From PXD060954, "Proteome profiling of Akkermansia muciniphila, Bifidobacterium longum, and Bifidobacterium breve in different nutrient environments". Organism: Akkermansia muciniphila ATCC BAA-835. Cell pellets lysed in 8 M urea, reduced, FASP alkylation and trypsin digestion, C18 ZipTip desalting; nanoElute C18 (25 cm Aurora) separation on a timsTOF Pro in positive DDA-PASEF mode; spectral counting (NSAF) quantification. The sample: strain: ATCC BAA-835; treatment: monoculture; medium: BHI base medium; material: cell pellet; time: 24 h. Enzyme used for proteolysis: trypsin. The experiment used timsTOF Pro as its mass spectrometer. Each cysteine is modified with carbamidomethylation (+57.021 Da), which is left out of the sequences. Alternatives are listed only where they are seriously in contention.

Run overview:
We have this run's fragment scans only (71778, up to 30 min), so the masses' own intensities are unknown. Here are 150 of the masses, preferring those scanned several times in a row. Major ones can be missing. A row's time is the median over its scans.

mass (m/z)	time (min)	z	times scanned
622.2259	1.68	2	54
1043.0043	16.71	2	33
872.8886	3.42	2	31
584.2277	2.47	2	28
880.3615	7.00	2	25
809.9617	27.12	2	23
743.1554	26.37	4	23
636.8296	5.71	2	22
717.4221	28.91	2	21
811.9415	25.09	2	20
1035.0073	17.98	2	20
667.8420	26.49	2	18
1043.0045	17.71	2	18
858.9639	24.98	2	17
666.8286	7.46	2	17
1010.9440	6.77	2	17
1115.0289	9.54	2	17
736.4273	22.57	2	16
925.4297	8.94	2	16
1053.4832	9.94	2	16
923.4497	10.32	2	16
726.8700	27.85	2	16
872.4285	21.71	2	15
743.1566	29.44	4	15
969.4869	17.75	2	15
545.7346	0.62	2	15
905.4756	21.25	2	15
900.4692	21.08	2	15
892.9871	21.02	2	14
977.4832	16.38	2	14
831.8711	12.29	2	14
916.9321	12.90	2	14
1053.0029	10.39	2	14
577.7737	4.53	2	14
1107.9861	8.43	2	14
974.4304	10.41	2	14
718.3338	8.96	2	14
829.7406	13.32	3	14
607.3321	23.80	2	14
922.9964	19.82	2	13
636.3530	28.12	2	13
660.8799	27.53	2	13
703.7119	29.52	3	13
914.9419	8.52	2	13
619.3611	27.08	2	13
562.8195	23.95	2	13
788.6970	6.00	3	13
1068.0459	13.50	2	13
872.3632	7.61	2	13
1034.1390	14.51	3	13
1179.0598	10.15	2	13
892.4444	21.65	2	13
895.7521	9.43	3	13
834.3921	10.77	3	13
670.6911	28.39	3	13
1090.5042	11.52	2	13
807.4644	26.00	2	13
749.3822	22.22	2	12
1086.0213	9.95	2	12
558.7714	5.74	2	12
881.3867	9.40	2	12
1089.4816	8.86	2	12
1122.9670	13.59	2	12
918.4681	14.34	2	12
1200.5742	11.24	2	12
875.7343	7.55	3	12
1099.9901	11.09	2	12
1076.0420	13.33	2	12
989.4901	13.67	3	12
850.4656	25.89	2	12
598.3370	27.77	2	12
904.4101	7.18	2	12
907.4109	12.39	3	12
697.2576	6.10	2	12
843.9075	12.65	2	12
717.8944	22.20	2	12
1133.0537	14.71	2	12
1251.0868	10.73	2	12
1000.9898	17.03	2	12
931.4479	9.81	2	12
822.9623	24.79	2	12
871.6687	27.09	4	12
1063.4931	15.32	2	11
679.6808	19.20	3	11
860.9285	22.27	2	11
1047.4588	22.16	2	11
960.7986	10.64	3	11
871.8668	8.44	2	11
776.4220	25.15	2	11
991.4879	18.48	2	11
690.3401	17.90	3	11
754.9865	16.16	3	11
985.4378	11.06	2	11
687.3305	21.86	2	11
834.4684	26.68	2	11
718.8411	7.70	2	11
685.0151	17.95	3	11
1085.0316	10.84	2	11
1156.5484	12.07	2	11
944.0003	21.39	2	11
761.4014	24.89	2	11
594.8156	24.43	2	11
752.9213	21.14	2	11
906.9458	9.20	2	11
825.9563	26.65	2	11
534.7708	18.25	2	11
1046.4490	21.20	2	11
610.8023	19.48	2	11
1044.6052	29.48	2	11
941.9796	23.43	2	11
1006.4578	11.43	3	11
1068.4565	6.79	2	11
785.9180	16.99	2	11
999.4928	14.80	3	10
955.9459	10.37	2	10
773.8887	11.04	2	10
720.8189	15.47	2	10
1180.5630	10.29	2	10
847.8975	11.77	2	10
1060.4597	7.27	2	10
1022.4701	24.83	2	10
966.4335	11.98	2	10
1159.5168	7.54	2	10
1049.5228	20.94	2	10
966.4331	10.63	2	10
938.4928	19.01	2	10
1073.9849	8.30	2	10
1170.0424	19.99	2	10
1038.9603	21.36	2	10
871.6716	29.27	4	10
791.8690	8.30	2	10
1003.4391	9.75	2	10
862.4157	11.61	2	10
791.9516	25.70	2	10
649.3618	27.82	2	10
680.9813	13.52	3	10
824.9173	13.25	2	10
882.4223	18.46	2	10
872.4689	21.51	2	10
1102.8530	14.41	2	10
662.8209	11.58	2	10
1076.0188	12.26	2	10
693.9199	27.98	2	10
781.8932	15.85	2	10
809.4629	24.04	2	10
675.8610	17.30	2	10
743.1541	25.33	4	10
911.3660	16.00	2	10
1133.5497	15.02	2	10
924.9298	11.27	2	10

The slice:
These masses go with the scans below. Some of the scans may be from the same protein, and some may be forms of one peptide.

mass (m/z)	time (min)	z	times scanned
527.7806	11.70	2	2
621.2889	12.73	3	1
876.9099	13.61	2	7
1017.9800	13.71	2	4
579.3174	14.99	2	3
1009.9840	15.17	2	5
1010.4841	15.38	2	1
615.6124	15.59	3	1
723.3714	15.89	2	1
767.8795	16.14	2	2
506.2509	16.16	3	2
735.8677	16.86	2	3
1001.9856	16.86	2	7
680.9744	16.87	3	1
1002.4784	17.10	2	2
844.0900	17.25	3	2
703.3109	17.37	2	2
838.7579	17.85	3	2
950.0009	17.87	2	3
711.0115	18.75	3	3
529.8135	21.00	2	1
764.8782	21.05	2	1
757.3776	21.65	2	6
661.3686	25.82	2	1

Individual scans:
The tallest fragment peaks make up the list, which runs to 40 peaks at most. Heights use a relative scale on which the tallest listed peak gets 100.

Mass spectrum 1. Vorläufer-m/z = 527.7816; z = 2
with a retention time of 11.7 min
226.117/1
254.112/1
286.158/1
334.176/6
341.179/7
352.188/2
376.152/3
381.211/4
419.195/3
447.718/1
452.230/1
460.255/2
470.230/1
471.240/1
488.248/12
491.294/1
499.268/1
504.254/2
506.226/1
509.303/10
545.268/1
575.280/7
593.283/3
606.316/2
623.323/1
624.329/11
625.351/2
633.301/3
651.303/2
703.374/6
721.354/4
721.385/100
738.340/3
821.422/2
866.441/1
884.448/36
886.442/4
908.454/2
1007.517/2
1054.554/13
Call: GLYPDKFSK
Assignment confidence: 99%
Source protein: Chaperone protein HtpG (htpG, B2UP42)
Marked peaks:
  381.211 y3
  509.303 y4
  624.329 y5
  721.385 y6
  884.448 y7
  499.268 y8++
  334.176 b3
  821.422 b7
  908.454 b8
  491.294 y4-H2O
  606.316 y5-H2O
  703.374 y6-H2O
  352.188 y6-H2O++
  866.441 y7-H2O
  1054.554 parent
  341.179 internal PDK
  376.152 internal YPD
  488.248 internal PDKF
  575.280 internal PDKFS

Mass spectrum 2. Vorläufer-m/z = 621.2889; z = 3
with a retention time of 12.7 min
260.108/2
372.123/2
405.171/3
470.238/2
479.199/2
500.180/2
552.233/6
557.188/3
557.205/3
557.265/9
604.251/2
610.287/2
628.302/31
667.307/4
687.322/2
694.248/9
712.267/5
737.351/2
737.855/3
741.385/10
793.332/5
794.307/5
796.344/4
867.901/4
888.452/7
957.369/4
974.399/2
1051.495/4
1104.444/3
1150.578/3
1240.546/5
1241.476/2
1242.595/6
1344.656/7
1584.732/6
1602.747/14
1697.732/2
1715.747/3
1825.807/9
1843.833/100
Call: QMEEGHVYFIASHEGK
Assignment confidence: 99%
Source protein: GCN5-related N-acetyltransferase (Amuc_2172, B2UPV1)
Marked peaks:
  470.238 y4
  557.265 y5
  628.302 y6
  741.385 y7
  888.452 y8
  1150.578 y10
  1344.656 y12
  737.351 y13++
  1602.747 y14
  260.108 b2
  712.267 b6
  974.399 b8
  1715.747 b15
  610.287 y6-H2O
  1584.732 y14-H2O
  372.123 b3-NH3
  500.180 b4-H2O
  557.205 b5-H2O
  793.332 b7-H2O
  794.307 b7-NH3
  957.369 b8-NH3
  1104.444 b9-NH3
  552.233 b9-H2O++
  1697.732 b15-H2O
  737.855 y13++ 13C

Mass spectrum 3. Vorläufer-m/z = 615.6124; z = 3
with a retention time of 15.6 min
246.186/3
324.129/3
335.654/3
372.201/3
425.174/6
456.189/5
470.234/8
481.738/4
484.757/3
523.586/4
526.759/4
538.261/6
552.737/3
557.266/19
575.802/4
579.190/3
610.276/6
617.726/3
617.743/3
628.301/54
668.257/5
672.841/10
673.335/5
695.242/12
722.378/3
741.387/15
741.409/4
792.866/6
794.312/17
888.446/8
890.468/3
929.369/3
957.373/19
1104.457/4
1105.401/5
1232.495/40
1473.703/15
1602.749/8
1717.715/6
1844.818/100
Compared with scan 2, this peptide measures about 17.03 Da lighter. The peaks in common include scan 2's y4, y5, y6, y7, y8 and y14. Shifted by that mass: scan 2's b6 to 695.242, b8 to 957.373.
Call: (-17.03)-QMEEGHVYFIASHEGK
Assignment confidence: 99%
Source protein: GCN5-related N-acetyltransferase (Amuc_2172, B2UPV1)
Marked peaks:
  470.234 y4
  557.266 y5
  628.301 y6
  741.387 y7
  888.446 y8
  575.802 y10++
  672.841 y12++
  1473.703 y13
  1602.749 y14
  695.242 b6
  794.312 b7
  957.373 b8
  1104.457 b9
  792.866 y14-H2O++
  1844.818 parent
  324.129 internal EGH
  425.174 internal ASHE

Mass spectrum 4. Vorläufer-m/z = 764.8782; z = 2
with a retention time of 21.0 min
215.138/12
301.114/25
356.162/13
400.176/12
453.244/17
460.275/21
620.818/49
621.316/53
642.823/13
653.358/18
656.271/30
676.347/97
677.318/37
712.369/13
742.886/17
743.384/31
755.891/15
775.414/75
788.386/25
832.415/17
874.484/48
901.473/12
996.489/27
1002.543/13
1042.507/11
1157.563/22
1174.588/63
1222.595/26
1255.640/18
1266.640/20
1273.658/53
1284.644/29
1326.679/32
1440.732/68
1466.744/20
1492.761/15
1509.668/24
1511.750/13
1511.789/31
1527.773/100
Call: no peptide assigned

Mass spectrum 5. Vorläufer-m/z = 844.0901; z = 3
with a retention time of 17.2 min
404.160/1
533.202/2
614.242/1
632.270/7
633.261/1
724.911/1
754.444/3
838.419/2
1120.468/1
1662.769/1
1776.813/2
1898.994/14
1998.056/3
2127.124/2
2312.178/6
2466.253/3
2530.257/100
Call: AM(+15.99)GQEVPESHPQLELNPSNPLVK
Assignment confidence: 90%
Source protein: Chaperone protein HtpG (htpG, B2UP42)
Marked peaks:
  754.444 y7
  724.911 y13++
  1898.994 y17
  1998.056 y18
  2127.124 y19
  2312.178 y21
  404.160 b4
  533.202 b5
  632.270 b6
  1662.769 b15
  1776.813 b16
  838.419 parent-NH3+++
  2530.257 parent

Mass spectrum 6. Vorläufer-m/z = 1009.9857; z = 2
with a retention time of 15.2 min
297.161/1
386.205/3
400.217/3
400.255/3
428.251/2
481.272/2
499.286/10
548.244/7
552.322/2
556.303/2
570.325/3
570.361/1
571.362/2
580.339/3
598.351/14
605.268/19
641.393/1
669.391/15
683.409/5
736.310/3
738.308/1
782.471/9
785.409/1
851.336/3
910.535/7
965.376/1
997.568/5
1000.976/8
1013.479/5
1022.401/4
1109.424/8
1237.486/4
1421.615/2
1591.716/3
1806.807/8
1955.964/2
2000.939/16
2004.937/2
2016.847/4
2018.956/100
Call: LVSGAAVALQSGNDMGPEM(+15.99)R
Assignment confidence: 99%
Source protein: Chaperone protein HtpG (htpG, B2UP42)
Marked peaks:
  548.244 y4
  605.268 y5
  736.310 y6
  851.336 y7
  965.376 y8
  1022.401 y9
  1109.424 y10
  1237.486 y11
  1421.615 y13
  1591.716 y15
  1806.807 y18
  428.251 b5
  499.286 b6
  598.351 b7
  669.391 b8
  782.471 b9
  910.535 b10
  997.568 b11
  481.272 b6-H2O
  580.339 b7-H2O
  400.255 a5
  570.361 a7
  641.393 a8
  1000.976 parent-H2O++
  2018.956 parent
  386.205 internal LQSG
  400.217 internal ALQS

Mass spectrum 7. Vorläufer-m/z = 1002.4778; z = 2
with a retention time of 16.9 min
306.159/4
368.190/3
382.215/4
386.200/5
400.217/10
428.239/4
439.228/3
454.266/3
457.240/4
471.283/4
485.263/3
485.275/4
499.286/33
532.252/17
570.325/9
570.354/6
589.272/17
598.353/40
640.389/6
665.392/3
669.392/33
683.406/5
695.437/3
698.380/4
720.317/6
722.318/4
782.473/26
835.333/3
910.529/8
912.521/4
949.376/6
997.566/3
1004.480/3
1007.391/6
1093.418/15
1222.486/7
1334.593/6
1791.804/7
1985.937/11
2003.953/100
Relative to scan 6, the neutral mass is about 15.02 Da lighter. The peaks in common include scan 6's b6, b7, b8, b9, b10 and b11. Moved by the same mass: scan 6's y9 to 1007.391, y11 to 1222.486, y18 to 1791.804.
Call: LVSGAAVALQSGN(+0.98)DMGPEMR
Assignment confidence: 80%
Source protein: Chaperone protein HtpG (htpG, B2UP42), if the peptide is right
Marked peaks:
  306.159 y2
  532.252 y4
  589.272 y5
  720.317 y6
  835.333 y7
  1007.391 y9
  1222.486 y11
  1791.804 y18
  499.286 b6
  598.353 b7
  669.392 b8
  782.473 b9
  910.529 b10
  997.566 b11
  2003.953 parent
  386.200 internal LQSG
  400.217 internal ALQS

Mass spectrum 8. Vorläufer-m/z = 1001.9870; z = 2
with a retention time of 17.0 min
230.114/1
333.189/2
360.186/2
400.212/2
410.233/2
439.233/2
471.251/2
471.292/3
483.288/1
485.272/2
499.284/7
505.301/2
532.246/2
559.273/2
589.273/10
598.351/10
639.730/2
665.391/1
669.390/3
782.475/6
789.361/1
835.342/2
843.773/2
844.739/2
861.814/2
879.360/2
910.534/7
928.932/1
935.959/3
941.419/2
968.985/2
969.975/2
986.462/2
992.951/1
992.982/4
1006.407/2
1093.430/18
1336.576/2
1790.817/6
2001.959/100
Against scan 6, the neutral mass is about 16.00 Da lighter. Recurring here: that scan's b6, b7, b8, b9 and b10. Shifted by that mass: that scan's y4 to 532.246, y5 to 589.273, y7 to 835.342, y9 to 1006.407, y10 to 1093.430.
Call: LVSGAAVALQSGNDMGPEMR
Assignment confidence: 99%
Source protein: Chaperone protein HtpG (htpG, B2UP42)
Marked peaks:
  532.246 y4
  589.273 y5
  835.342 y7
  1006.407 y9
  1093.430 y10
  1790.817 y18
  499.284 b6
  598.351 b7
  669.390 b8
  782.475 b9
  910.534 b10
  410.233 b5-H2O
  471.292 a6
  992.982 parent-H2O++

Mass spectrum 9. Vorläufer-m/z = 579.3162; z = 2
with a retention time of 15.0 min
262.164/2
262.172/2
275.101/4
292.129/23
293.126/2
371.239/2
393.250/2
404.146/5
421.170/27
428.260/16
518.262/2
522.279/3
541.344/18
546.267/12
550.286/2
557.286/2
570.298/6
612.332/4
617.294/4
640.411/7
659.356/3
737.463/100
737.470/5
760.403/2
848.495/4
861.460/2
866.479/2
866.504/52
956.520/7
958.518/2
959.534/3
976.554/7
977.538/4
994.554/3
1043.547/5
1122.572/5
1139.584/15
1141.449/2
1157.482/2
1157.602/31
Call: unidentified

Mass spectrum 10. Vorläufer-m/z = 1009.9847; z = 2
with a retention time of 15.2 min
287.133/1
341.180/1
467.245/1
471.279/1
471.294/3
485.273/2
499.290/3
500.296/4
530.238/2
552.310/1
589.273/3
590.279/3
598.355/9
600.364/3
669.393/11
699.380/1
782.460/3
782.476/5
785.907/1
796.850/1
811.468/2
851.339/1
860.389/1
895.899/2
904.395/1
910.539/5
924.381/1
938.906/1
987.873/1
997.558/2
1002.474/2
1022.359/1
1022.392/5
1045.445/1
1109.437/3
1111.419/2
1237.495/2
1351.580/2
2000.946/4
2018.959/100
The same precursor as scan 6 and at about the same time. A modification may sit on another residue here, which would move the fragments between the two sites. Recurring here: scan 6's b8, b9, b10, b11, y7, y9, y10 and y11.
Call: LVSGAAVALQSGNDM(+15.99)GPEMR
Assignment confidence: 80%
Alternative assignments: LVSGAAVALQSGNDMGPEM(+15.99)R - 10%
Source protein: Chaperone protein HtpG (htpG, B2UP42)
Marked peaks (first sequence):
  589.273 y5
  851.339 y7
  1022.392 y9
  1109.437 y10
  1237.495 y11
  860.389 y17++
  499.290 b6
  598.355 b7
  669.393 b8
  782.476 b9
  910.539 b10
  997.558 b11
  471.294 a6
  2018.959 parent
  287.133 internal SGAA

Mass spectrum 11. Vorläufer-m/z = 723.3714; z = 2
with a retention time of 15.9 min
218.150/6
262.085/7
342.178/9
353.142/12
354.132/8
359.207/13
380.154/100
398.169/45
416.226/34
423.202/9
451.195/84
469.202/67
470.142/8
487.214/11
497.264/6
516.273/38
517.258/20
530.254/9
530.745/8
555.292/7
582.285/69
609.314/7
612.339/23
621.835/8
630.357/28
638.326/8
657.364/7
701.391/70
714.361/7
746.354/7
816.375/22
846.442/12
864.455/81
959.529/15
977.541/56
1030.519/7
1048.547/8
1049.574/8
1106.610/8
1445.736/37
Call: (-18.01)-EGQTAIYALTGPSR
Assignment confidence: 75%
Source protein: Chaperone protein HtpG (htpG, B2UP42), if the peptide is right
Marked peaks:
  359.207 y3
  416.226 y4
  630.357 y6
  701.391 y7
  864.455 y8
  977.541 y9
  398.169 b4
  469.202 b5
  582.285 b6
  816.375 b8
  1030.519 b10
  342.178 y3-NH3
  612.339 y6-H2O
  846.442 y8-H2O
  959.529 y9-H2O
  516.273 y10-NH3++
  380.154 b4-H2O
  451.195 b5-H2O
  714.361 parent-H2O++
  1445.736 parent

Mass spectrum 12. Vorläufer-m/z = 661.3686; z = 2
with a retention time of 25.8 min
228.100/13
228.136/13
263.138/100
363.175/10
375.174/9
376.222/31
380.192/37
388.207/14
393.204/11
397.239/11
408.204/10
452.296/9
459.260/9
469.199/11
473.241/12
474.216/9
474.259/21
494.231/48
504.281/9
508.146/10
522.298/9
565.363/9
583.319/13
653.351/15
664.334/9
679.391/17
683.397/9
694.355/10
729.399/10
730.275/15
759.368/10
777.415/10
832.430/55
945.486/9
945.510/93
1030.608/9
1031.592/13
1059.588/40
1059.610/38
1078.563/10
Call: no peptide assigned

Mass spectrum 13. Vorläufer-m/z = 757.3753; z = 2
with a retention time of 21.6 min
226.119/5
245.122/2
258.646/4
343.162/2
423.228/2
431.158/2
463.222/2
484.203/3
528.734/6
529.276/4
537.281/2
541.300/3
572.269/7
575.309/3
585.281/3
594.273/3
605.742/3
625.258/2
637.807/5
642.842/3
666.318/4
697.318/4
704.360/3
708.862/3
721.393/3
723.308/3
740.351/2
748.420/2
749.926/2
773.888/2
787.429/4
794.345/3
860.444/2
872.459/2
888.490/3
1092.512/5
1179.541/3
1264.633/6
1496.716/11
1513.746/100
Call: PQEEAAALEEWLK
Assignment confidence: 85%
Source protein: Chaperone protein HtpG (htpG, B2UP42)
Marked peaks:
  575.309 y4
  704.360 y5
  888.490 y7
  708.862 y12++
  226.119 b2
  484.203 b4
  697.318 b7
  1513.746 parent

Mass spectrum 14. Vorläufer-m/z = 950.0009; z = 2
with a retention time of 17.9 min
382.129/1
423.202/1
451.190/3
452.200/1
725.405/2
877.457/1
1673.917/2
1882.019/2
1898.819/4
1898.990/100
Call: PESHPQLELNPSNPLVK
Assignment confidence: 25%
Source protein: Chaperone protein HtpG (htpG, B2UP42), if the peptide is right
Marked peaks:
  451.190 b4
  423.202 a4
  1898.990 parent

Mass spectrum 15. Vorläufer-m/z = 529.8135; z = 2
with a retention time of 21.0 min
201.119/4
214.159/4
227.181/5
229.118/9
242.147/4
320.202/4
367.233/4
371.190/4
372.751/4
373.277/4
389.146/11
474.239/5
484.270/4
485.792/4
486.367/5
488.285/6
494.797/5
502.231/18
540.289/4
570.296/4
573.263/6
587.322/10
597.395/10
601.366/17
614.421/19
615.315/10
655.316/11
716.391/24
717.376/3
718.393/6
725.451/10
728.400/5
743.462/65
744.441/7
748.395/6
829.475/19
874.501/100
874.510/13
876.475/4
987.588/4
Call: ALMEQLLLK
Assignment confidence: 99%
Source protein: Chaperone protein HtpG (htpG, B2UP42)
Marked peaks:
  373.277 y3
  486.367 y4
  614.421 y5
  743.462 y6
  874.510 y7
  987.588 y8
  573.263 b5
  597.395 y5-NH3
  725.451 y6-H2O
  485.792 y8-NH3++
  371.190 internal EQL
  389.146 internal MEQ
  502.231 internal LMEQ

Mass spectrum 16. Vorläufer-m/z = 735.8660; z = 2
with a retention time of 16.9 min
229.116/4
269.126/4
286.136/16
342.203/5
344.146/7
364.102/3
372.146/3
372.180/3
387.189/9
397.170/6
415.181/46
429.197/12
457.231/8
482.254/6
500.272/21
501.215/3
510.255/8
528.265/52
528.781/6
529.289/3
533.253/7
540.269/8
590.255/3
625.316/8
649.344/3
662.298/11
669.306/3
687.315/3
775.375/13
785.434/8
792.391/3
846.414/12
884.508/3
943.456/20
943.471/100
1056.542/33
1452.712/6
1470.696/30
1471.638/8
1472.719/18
Call: ADVELPALEEEQK
Assignment confidence: 99%
Source protein: Chaperone protein HtpG (htpG, B2UP42)
Marked peaks:
  533.253 y4
  662.298 y5
  775.375 y6
  846.414 y7
  943.471 y8
  1056.542 y9
  528.781 y9++
  286.136 b3
  415.181 b4
  528.265 b5
  625.316 b6
  387.189 y3-NH3
  397.170 b4-H2O
  510.255 b5-H2O
  500.272 a5
  229.116 internal VE
  342.203 internal VEL
  501.215 internal LEEE
  669.306 internal PALEEE

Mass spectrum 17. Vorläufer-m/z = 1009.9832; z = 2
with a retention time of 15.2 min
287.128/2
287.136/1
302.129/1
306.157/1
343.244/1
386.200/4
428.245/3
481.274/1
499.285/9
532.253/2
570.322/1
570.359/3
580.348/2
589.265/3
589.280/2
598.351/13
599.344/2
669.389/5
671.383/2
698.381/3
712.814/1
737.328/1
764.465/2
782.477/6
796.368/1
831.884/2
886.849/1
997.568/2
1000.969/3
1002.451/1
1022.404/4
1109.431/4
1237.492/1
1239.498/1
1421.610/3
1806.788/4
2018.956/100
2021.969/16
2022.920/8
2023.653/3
The same precursor as scan 6 and at about the same time. A modification may sit on another residue here, which would move the fragments between the two sites. Shared peaks include that scan's b8, b9, b11, y9, y10, y11, y13 and y18.
Call: LVSGAAVALQSGNDM(+15.99)GPEMR
Assignment confidence: 99%
Source protein: Chaperone protein HtpG (htpG, B2UP42)
Marked peaks:
  306.157 y2
  532.253 y4
  589.280 y5
  1022.404 y9
  1109.431 y10
  1237.492 y11
  1421.610 y13
  796.368 y15++
  831.884 y16++
  1806.788 y18
  428.245 b5
  499.285 b6
  598.351 b7
  669.389 b8
  782.477 b9
  997.568 b11
  481.274 b6-H2O
  580.348 b7-H2O
  764.465 b9-H2O
  570.359 a7
  1000.969 parent-H2O++
  2018.956 parent
  287.136 internal SGAA
  386.200 internal LQSG

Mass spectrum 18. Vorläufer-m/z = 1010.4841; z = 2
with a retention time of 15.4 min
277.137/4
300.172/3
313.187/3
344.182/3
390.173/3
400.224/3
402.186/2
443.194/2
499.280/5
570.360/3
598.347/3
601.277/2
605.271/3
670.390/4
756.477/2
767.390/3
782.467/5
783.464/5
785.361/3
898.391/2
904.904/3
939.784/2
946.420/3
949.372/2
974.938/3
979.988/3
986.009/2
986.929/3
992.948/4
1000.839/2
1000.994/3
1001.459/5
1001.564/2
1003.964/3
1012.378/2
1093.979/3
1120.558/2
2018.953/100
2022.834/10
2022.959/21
Call: LVSGAAVALQSGNDMGPEM(+15.99)R isolated at M+1
Assignment confidence: 50%
Source protein: Chaperone protein HtpG (htpG, B2UP42), if the peptide is right
Marked peaks:
  605.271 y5
  499.280 b6
  598.347 b7
  782.467 b9
  570.360 a7
  1000.994 parent-H2O++
  1001.459 parent-NH3++
  2018.953 parent
  783.464 b9 13C

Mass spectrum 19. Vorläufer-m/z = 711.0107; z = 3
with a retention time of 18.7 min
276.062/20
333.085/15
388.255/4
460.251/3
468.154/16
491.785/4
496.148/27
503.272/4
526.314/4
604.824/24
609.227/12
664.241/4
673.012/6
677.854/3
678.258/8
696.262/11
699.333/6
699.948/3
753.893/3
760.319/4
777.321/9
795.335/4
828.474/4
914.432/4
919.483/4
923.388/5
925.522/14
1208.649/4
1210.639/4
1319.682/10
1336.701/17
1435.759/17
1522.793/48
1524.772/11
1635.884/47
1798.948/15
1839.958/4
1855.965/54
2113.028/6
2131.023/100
Call: DCGYLSVQPEGPGVFHLQK
Assignment confidence: 99%
Source protein: GCN5-related N-acetyltransferase (Amuc_2172, B2UPV1)
Marked peaks:
  388.255 y3
  828.474 y7
  925.522 y8
  491.785 y9++
  1208.649 y11
  604.824 y11++
  1336.701 y12
  1435.759 y13
  1522.793 y14
  1635.884 y15
  1798.948 y16
  1855.965 y17
  276.062 b2
  333.085 b3
  496.148 b4
  609.227 b5
  696.262 b6
  795.335 b7
  923.388 b8
  1319.682 y12-NH3
  919.483 y17-H2O++
  678.258 b6-H2O
  777.321 b7-H2O
  468.154 a4
  2131.023 parent

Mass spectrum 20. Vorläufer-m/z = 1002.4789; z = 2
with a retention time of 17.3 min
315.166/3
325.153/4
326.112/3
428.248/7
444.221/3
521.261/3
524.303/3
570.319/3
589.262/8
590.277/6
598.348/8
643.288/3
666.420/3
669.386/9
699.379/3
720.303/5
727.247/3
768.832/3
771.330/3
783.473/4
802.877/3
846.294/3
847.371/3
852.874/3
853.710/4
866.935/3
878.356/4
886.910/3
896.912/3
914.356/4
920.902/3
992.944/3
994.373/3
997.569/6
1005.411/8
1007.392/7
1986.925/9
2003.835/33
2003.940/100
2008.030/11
Against scan 8, the neutral mass is about 0.98 Da heavier. Shared peaks include that scan's b7, b8 and y5. Moved by the same mass: that scan's y9 to 1007.392.
Call: LVSGAAVALQSGN(+0.98)DMGPEMR
Assignment confidence: 75%
Source protein: Chaperone protein HtpG (htpG, B2UP42), if the peptide is right
Marked peaks:
  589.262 y5
  720.303 y6
  1007.392 y9
  852.874 y17++
  428.248 b5
  598.348 b7
  669.386 b8
  997.569 b11
  2003.940 parent

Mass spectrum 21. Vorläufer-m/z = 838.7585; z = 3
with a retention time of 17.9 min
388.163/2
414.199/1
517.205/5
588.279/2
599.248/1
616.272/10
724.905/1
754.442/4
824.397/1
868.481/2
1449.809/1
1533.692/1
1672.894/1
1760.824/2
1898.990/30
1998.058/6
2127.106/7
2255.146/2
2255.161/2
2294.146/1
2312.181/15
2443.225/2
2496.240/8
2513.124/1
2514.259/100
Relative to scan 5, the neutral mass is about 15.99 Da lighter. Shared peaks include that scan's y7, y13++, y17, y18, y19 and y21. Shifted by that mass: scan 5's b4 to 388.163, b5 to 517.205, b6 to 616.272, b16 to 1760.824.
Call: AMGQEVPESHPQLELNPSNPLVK
Assignment confidence: 99%
Source protein: Chaperone protein HtpG (htpG, B2UP42)
Marked peaks:
  754.442 y7
  868.481 y8
  724.905 y13++
  1672.894 y15
  1898.990 y17
  1998.058 y18
  2127.106 y19
  2255.161 y20
  2312.181 y21
  2443.225 y22
  388.163 b4
  517.205 b5
  616.272 b6
  1533.692 b14
  1760.824 b16
  599.248 b6-NH3
  588.279 a6
  2514.259 parent
  414.199 internal GQEV

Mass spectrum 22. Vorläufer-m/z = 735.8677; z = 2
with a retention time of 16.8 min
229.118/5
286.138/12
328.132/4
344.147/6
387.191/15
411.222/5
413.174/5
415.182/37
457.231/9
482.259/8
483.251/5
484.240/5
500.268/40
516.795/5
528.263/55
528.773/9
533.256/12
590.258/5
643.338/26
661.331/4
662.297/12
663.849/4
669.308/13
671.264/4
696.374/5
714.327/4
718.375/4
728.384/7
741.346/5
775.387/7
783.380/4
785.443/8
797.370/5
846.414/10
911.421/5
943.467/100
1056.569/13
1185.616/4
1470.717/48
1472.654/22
The same precursor as scan 16 and at about the same time. Shared peaks include scan 16's b4, b5, y4, y5, y6, y7, y8 and y9++.
Call: ADVELPALEEEQK
Assignment confidence: 99%
Source protein: Chaperone protein HtpG (htpG, B2UP42)
Marked peaks:
  533.256 y4
  662.297 y5
  775.387 y6
  846.414 y7
  943.467 y8
  1056.569 y9
  528.773 y9++
  1185.616 y10
  286.138 b3
  415.182 b4
  528.263 b5
  387.191 y3-NH3
  500.268 a5
  1470.717 parent
  229.118 internal VE
  411.222 internal ELPA
  457.231 internal DVEL
  669.308 internal PALEEE

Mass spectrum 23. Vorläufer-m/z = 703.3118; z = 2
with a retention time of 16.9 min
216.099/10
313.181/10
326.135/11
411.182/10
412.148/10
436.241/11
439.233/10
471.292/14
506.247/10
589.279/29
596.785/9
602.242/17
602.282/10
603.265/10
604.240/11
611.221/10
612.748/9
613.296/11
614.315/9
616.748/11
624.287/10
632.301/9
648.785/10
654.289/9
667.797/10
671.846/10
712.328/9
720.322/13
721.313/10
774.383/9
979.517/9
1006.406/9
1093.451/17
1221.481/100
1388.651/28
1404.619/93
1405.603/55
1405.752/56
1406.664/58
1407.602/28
Compared with scan 8, this peptide measures about 597.35 Da lighter. Recurring here: scan 8's y5, y9 and y10. Shifted by that mass: scan 8's b10 to 313.181 (b3 here).
Call: ALQSGNDMGPEMR
Assignment confidence: 99%
Source protein: Chaperone protein HtpG (htpG, B2UP42)
Marked peaks:
  589.279 y5
  720.322 y6
  1006.406 y9
  1093.451 y10
  1221.481 y11
  667.797 y12++
  313.181 b3
  602.242 y11-H2O++
  439.233 b5-H2O

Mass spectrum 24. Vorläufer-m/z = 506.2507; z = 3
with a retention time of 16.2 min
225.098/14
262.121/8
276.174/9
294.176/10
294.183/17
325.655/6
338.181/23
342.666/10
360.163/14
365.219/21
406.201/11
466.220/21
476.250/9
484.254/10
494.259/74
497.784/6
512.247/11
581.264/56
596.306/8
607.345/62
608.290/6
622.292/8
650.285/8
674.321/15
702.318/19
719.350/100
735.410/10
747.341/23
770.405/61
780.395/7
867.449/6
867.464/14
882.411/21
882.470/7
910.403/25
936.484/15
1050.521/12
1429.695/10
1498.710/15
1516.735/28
Call: SHLENS(-18.01)PYLEAFK
Assignment confidence: 90%
Source protein: Chaperone protein HtpG (htpG, B2UP42)
Marked peaks:
  294.183 y2
  365.219 y3
  494.259 y4
  607.345 y5
  770.405 y6
  867.464 y7
  936.484 y8
  1050.521 y9
  1429.695 y12
  225.098 b2
  338.181 b3
  581.264 b5
  650.285 b6
  747.341 b7
  910.403 b8
  512.247 b9++
  476.250 y4-H2O
  622.292 a6
  719.350 a7
  882.411 a8
  1516.735 parent

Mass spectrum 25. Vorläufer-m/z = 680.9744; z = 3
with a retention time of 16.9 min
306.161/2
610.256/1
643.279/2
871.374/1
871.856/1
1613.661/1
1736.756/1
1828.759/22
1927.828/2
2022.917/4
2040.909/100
Call: LVSGAAVALQSGNDMGPEMR + a calcium ion in place of two protons (+37.947 Da) (site open)
Assignment confidence: 40%
Source protein: Chaperone protein HtpG (htpG, B2UP42), if the peptide is right
Marked peaks:
  306.161 y2
  1613.661 y15
  871.374 y17++
  1828.759 y18
  610.256 y18+++
  1927.828 y19
  643.279 y19+++
  2040.909 parent

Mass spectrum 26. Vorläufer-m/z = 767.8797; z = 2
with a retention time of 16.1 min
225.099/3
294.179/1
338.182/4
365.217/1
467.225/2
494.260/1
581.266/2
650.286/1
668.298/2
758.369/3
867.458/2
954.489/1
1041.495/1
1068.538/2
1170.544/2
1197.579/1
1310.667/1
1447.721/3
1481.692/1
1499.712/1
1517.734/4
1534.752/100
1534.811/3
Relative to scan 24, this peptide measures about 18.01 Da heavier. The peaks in common include that scan's b2, b3, b5, y2, y3, y4 and y7. Shifted by that mass: scan 24's b6 to 668.298, y8 to 954.489, y9 to 1068.538, y12 to 1447.721.
Call: SHLENSPYLEAFK
Assignment confidence: 99%
Source protein: Chaperone protein HtpG (htpG, B2UP42)
Marked peaks:
  294.179 y2
  365.217 y3
  494.260 y4
  867.458 y7
  954.489 y8
  1068.538 y9
  1197.579 y10
  1310.667 y11
  1447.721 y12
  225.099 b2
  338.182 b3
  467.225 b4
  581.266 b5
  668.298 b6
  1041.495 b9
  1170.544 b10
  650.286 b6-H2O
  1534.752 parent

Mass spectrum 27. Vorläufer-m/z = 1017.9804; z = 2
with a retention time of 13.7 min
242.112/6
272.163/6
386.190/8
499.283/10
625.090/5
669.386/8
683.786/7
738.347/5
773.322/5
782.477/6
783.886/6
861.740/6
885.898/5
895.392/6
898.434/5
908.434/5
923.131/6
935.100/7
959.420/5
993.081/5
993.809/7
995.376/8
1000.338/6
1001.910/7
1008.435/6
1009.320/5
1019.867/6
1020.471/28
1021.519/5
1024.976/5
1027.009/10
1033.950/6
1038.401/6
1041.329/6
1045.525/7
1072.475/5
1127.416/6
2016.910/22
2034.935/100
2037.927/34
Against scan 6, this peptide measures about 15.99 Da heavier. The peaks in common include scan 6's b6, b8 and b9. Shifted by that mass: that scan's y9 to 1038.401.
Call: LVSGAAVALQSGNDM(+15.99)GPEM(+15.99)R
Assignment confidence: 60%
Source protein: Chaperone protein HtpG (htpG, B2UP42), if the peptide is right
Marked peaks:
  1038.401 y9
  683.786 y12++
  499.283 b6
  669.386 b8
  782.477 b9
  2034.935 parent

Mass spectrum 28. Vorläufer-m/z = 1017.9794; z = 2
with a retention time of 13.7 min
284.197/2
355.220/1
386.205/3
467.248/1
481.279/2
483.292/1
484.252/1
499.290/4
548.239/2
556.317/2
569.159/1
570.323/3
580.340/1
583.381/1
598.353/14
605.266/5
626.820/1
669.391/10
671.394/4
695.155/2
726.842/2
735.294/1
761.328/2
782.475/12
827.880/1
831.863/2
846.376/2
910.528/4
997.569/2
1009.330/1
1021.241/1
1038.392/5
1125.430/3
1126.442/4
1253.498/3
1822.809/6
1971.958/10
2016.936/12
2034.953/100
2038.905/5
Relative to scan 6, the neutral mass is about 15.99 Da heavier. Shared peaks include that scan's b6, b7, b8, b9, b10, b11 and y5. Moved by the same mass: that scan's y9 to 1038.392, y10 to 1125.430, y11 to 1253.498, y18 to 1822.809.
Call: LVSGAAVALQSGNDM(+15.99)GPEM(+15.99)R
Assignment confidence: 90%
Source protein: Chaperone protein HtpG (htpG, B2UP42)
Marked peaks:
  605.266 y5
  1038.392 y9
  1125.430 y10
  1253.498 y11
  1822.809 y18
  499.290 b6
  598.353 b7
  669.391 b8
  782.475 b9
  910.528 b10
  997.569 b11
  484.252 y4-CH4SO
  735.294 y6-NH3
  481.279 b6-H2O
  580.340 b7-H2O
  2034.953 parent
  284.197 internal VAL
  386.205 internal LQSG
  1126.442 y10 13C

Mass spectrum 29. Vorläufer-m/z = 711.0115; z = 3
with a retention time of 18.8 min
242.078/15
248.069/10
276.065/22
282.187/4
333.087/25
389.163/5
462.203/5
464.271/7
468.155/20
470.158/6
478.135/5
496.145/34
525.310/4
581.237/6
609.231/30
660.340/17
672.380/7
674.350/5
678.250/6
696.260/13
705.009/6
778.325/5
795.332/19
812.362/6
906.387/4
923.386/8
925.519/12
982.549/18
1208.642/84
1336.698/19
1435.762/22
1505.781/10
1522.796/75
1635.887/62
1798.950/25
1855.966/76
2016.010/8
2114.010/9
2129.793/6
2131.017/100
The same precursor as scan 19 and at about the same time. The peaks in common include scan 19's y8, y11, y12, y13, y14, y15, y16 and y17.
Call: DCGYLSVQPEGPGVFHLQK
Assignment confidence: 99%
Source protein: GCN5-related N-acetyltransferase (Amuc_2172, B2UPV1)
Marked peaks:
  525.310 y4
  672.380 y5
  925.519 y8
  982.549 y9
  1208.642 y11
  1336.698 y12
  1435.762 y13
  1522.796 y14
  1635.887 y15
  1798.950 y16
  1855.966 y17
  2016.010 y18
  276.065 b2
  333.087 b3
  496.145 b4
  609.231 b5
  696.260 b6
  795.332 b7
  923.386 b8
  660.340 y12-NH3++
  1505.781 y14-NH3
  478.135 b4-H2O
  678.250 b6-H2O
  248.069 a2
  468.155 a4
  581.237 a5
  705.009 parent-H2O+++
  2131.017 parent

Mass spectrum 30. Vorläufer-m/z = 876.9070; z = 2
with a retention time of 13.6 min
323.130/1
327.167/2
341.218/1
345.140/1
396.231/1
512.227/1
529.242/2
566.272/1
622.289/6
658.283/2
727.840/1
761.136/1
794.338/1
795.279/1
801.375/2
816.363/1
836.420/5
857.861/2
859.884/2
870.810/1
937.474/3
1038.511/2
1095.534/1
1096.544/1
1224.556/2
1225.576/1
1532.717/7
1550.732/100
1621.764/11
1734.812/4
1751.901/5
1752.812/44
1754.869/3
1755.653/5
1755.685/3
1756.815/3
Call: no confident match

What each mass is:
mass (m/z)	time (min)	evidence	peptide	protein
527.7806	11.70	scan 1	GLYPDKFSK	htpG
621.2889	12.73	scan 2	QMEEGHVYFIASHEGK	GCN5-related N-acetyltransferase (B2UPV1)
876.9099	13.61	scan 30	not assigned	-
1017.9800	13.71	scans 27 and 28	LVSGAAVALQSGNDM(+15.99)GPEM(+15.99)R	htpG
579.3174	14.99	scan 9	not assigned	-
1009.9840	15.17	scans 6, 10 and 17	LVSGAAVALQSGNDM(+15.99)GPEMR	htpG
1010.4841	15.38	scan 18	LVSGAAVALQSGNDMGPEM(+15.99)R isolated at M+1 (only a guess)	htpG, if the peptide is right
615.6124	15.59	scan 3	(-17.03)-QMEEGHVYFIASHEGK	GCN5-related N-acetyltransferase (B2UPV1)
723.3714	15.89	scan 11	(-18.01)-EGQTAIYALTGPSR (uncertain)	htpG, if the peptide is right
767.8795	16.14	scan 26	SHLENSPYLEAFK	htpG
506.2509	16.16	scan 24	SHLENS(-18.01)PYLEAFK	htpG
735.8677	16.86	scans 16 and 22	ADVELPALEEEQK	htpG
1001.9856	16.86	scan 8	LVSGAAVALQSGNDMGPEMR	htpG
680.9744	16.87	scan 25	LVSGAAVALQSGNDMGPEMR + a calcium ion in place of two protons (+37.947 Da) (site open) (only a guess)	htpG, if the peptide is right
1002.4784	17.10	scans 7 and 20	LVSGAAVALQSGN(+0.98)DMGPEMR (uncertain)	htpG, if the peptide is right
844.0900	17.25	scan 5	AM(+15.99)GQEVPESHPQLELNPSNPLVK	htpG
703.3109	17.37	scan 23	ALQSGNDMGPEMR	htpG
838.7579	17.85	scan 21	AMGQEVPESHPQLELNPSNPLVK	htpG
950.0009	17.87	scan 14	PESHPQLELNPSNPLVK (only a guess)	htpG, if the peptide is right
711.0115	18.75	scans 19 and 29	DCGYLSVQPEGPGVFHLQK	GCN5-related N-acetyltransferase (B2UPV1)
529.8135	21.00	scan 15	ALMEQLLLK	htpG
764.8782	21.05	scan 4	not assigned	-
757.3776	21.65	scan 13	PQEEAAALEEWLK	htpG
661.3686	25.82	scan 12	not assigned	-

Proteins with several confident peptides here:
- Scans 1, 5, 6, 8, 10, 13, 15, 16, 17, 21, 22, 23, 24, 26 and 28: 8 peptides of Chaperone protein HtpG (htpG, B2UP42). These scans cover residues 425-437, 472-484, 488-509, 516-535, 540-562 and 605-613 of its 613 residues. Scans 7, 11, 14, 18, 20, 25 and 27 may belong here too.
- Scans 2, 3, 19 and 29: 2 peptides of GCN5-related N-acetyltransferase (Amuc_2172, B2UPV1). These scans cover residues 52-86 of its 166 residues.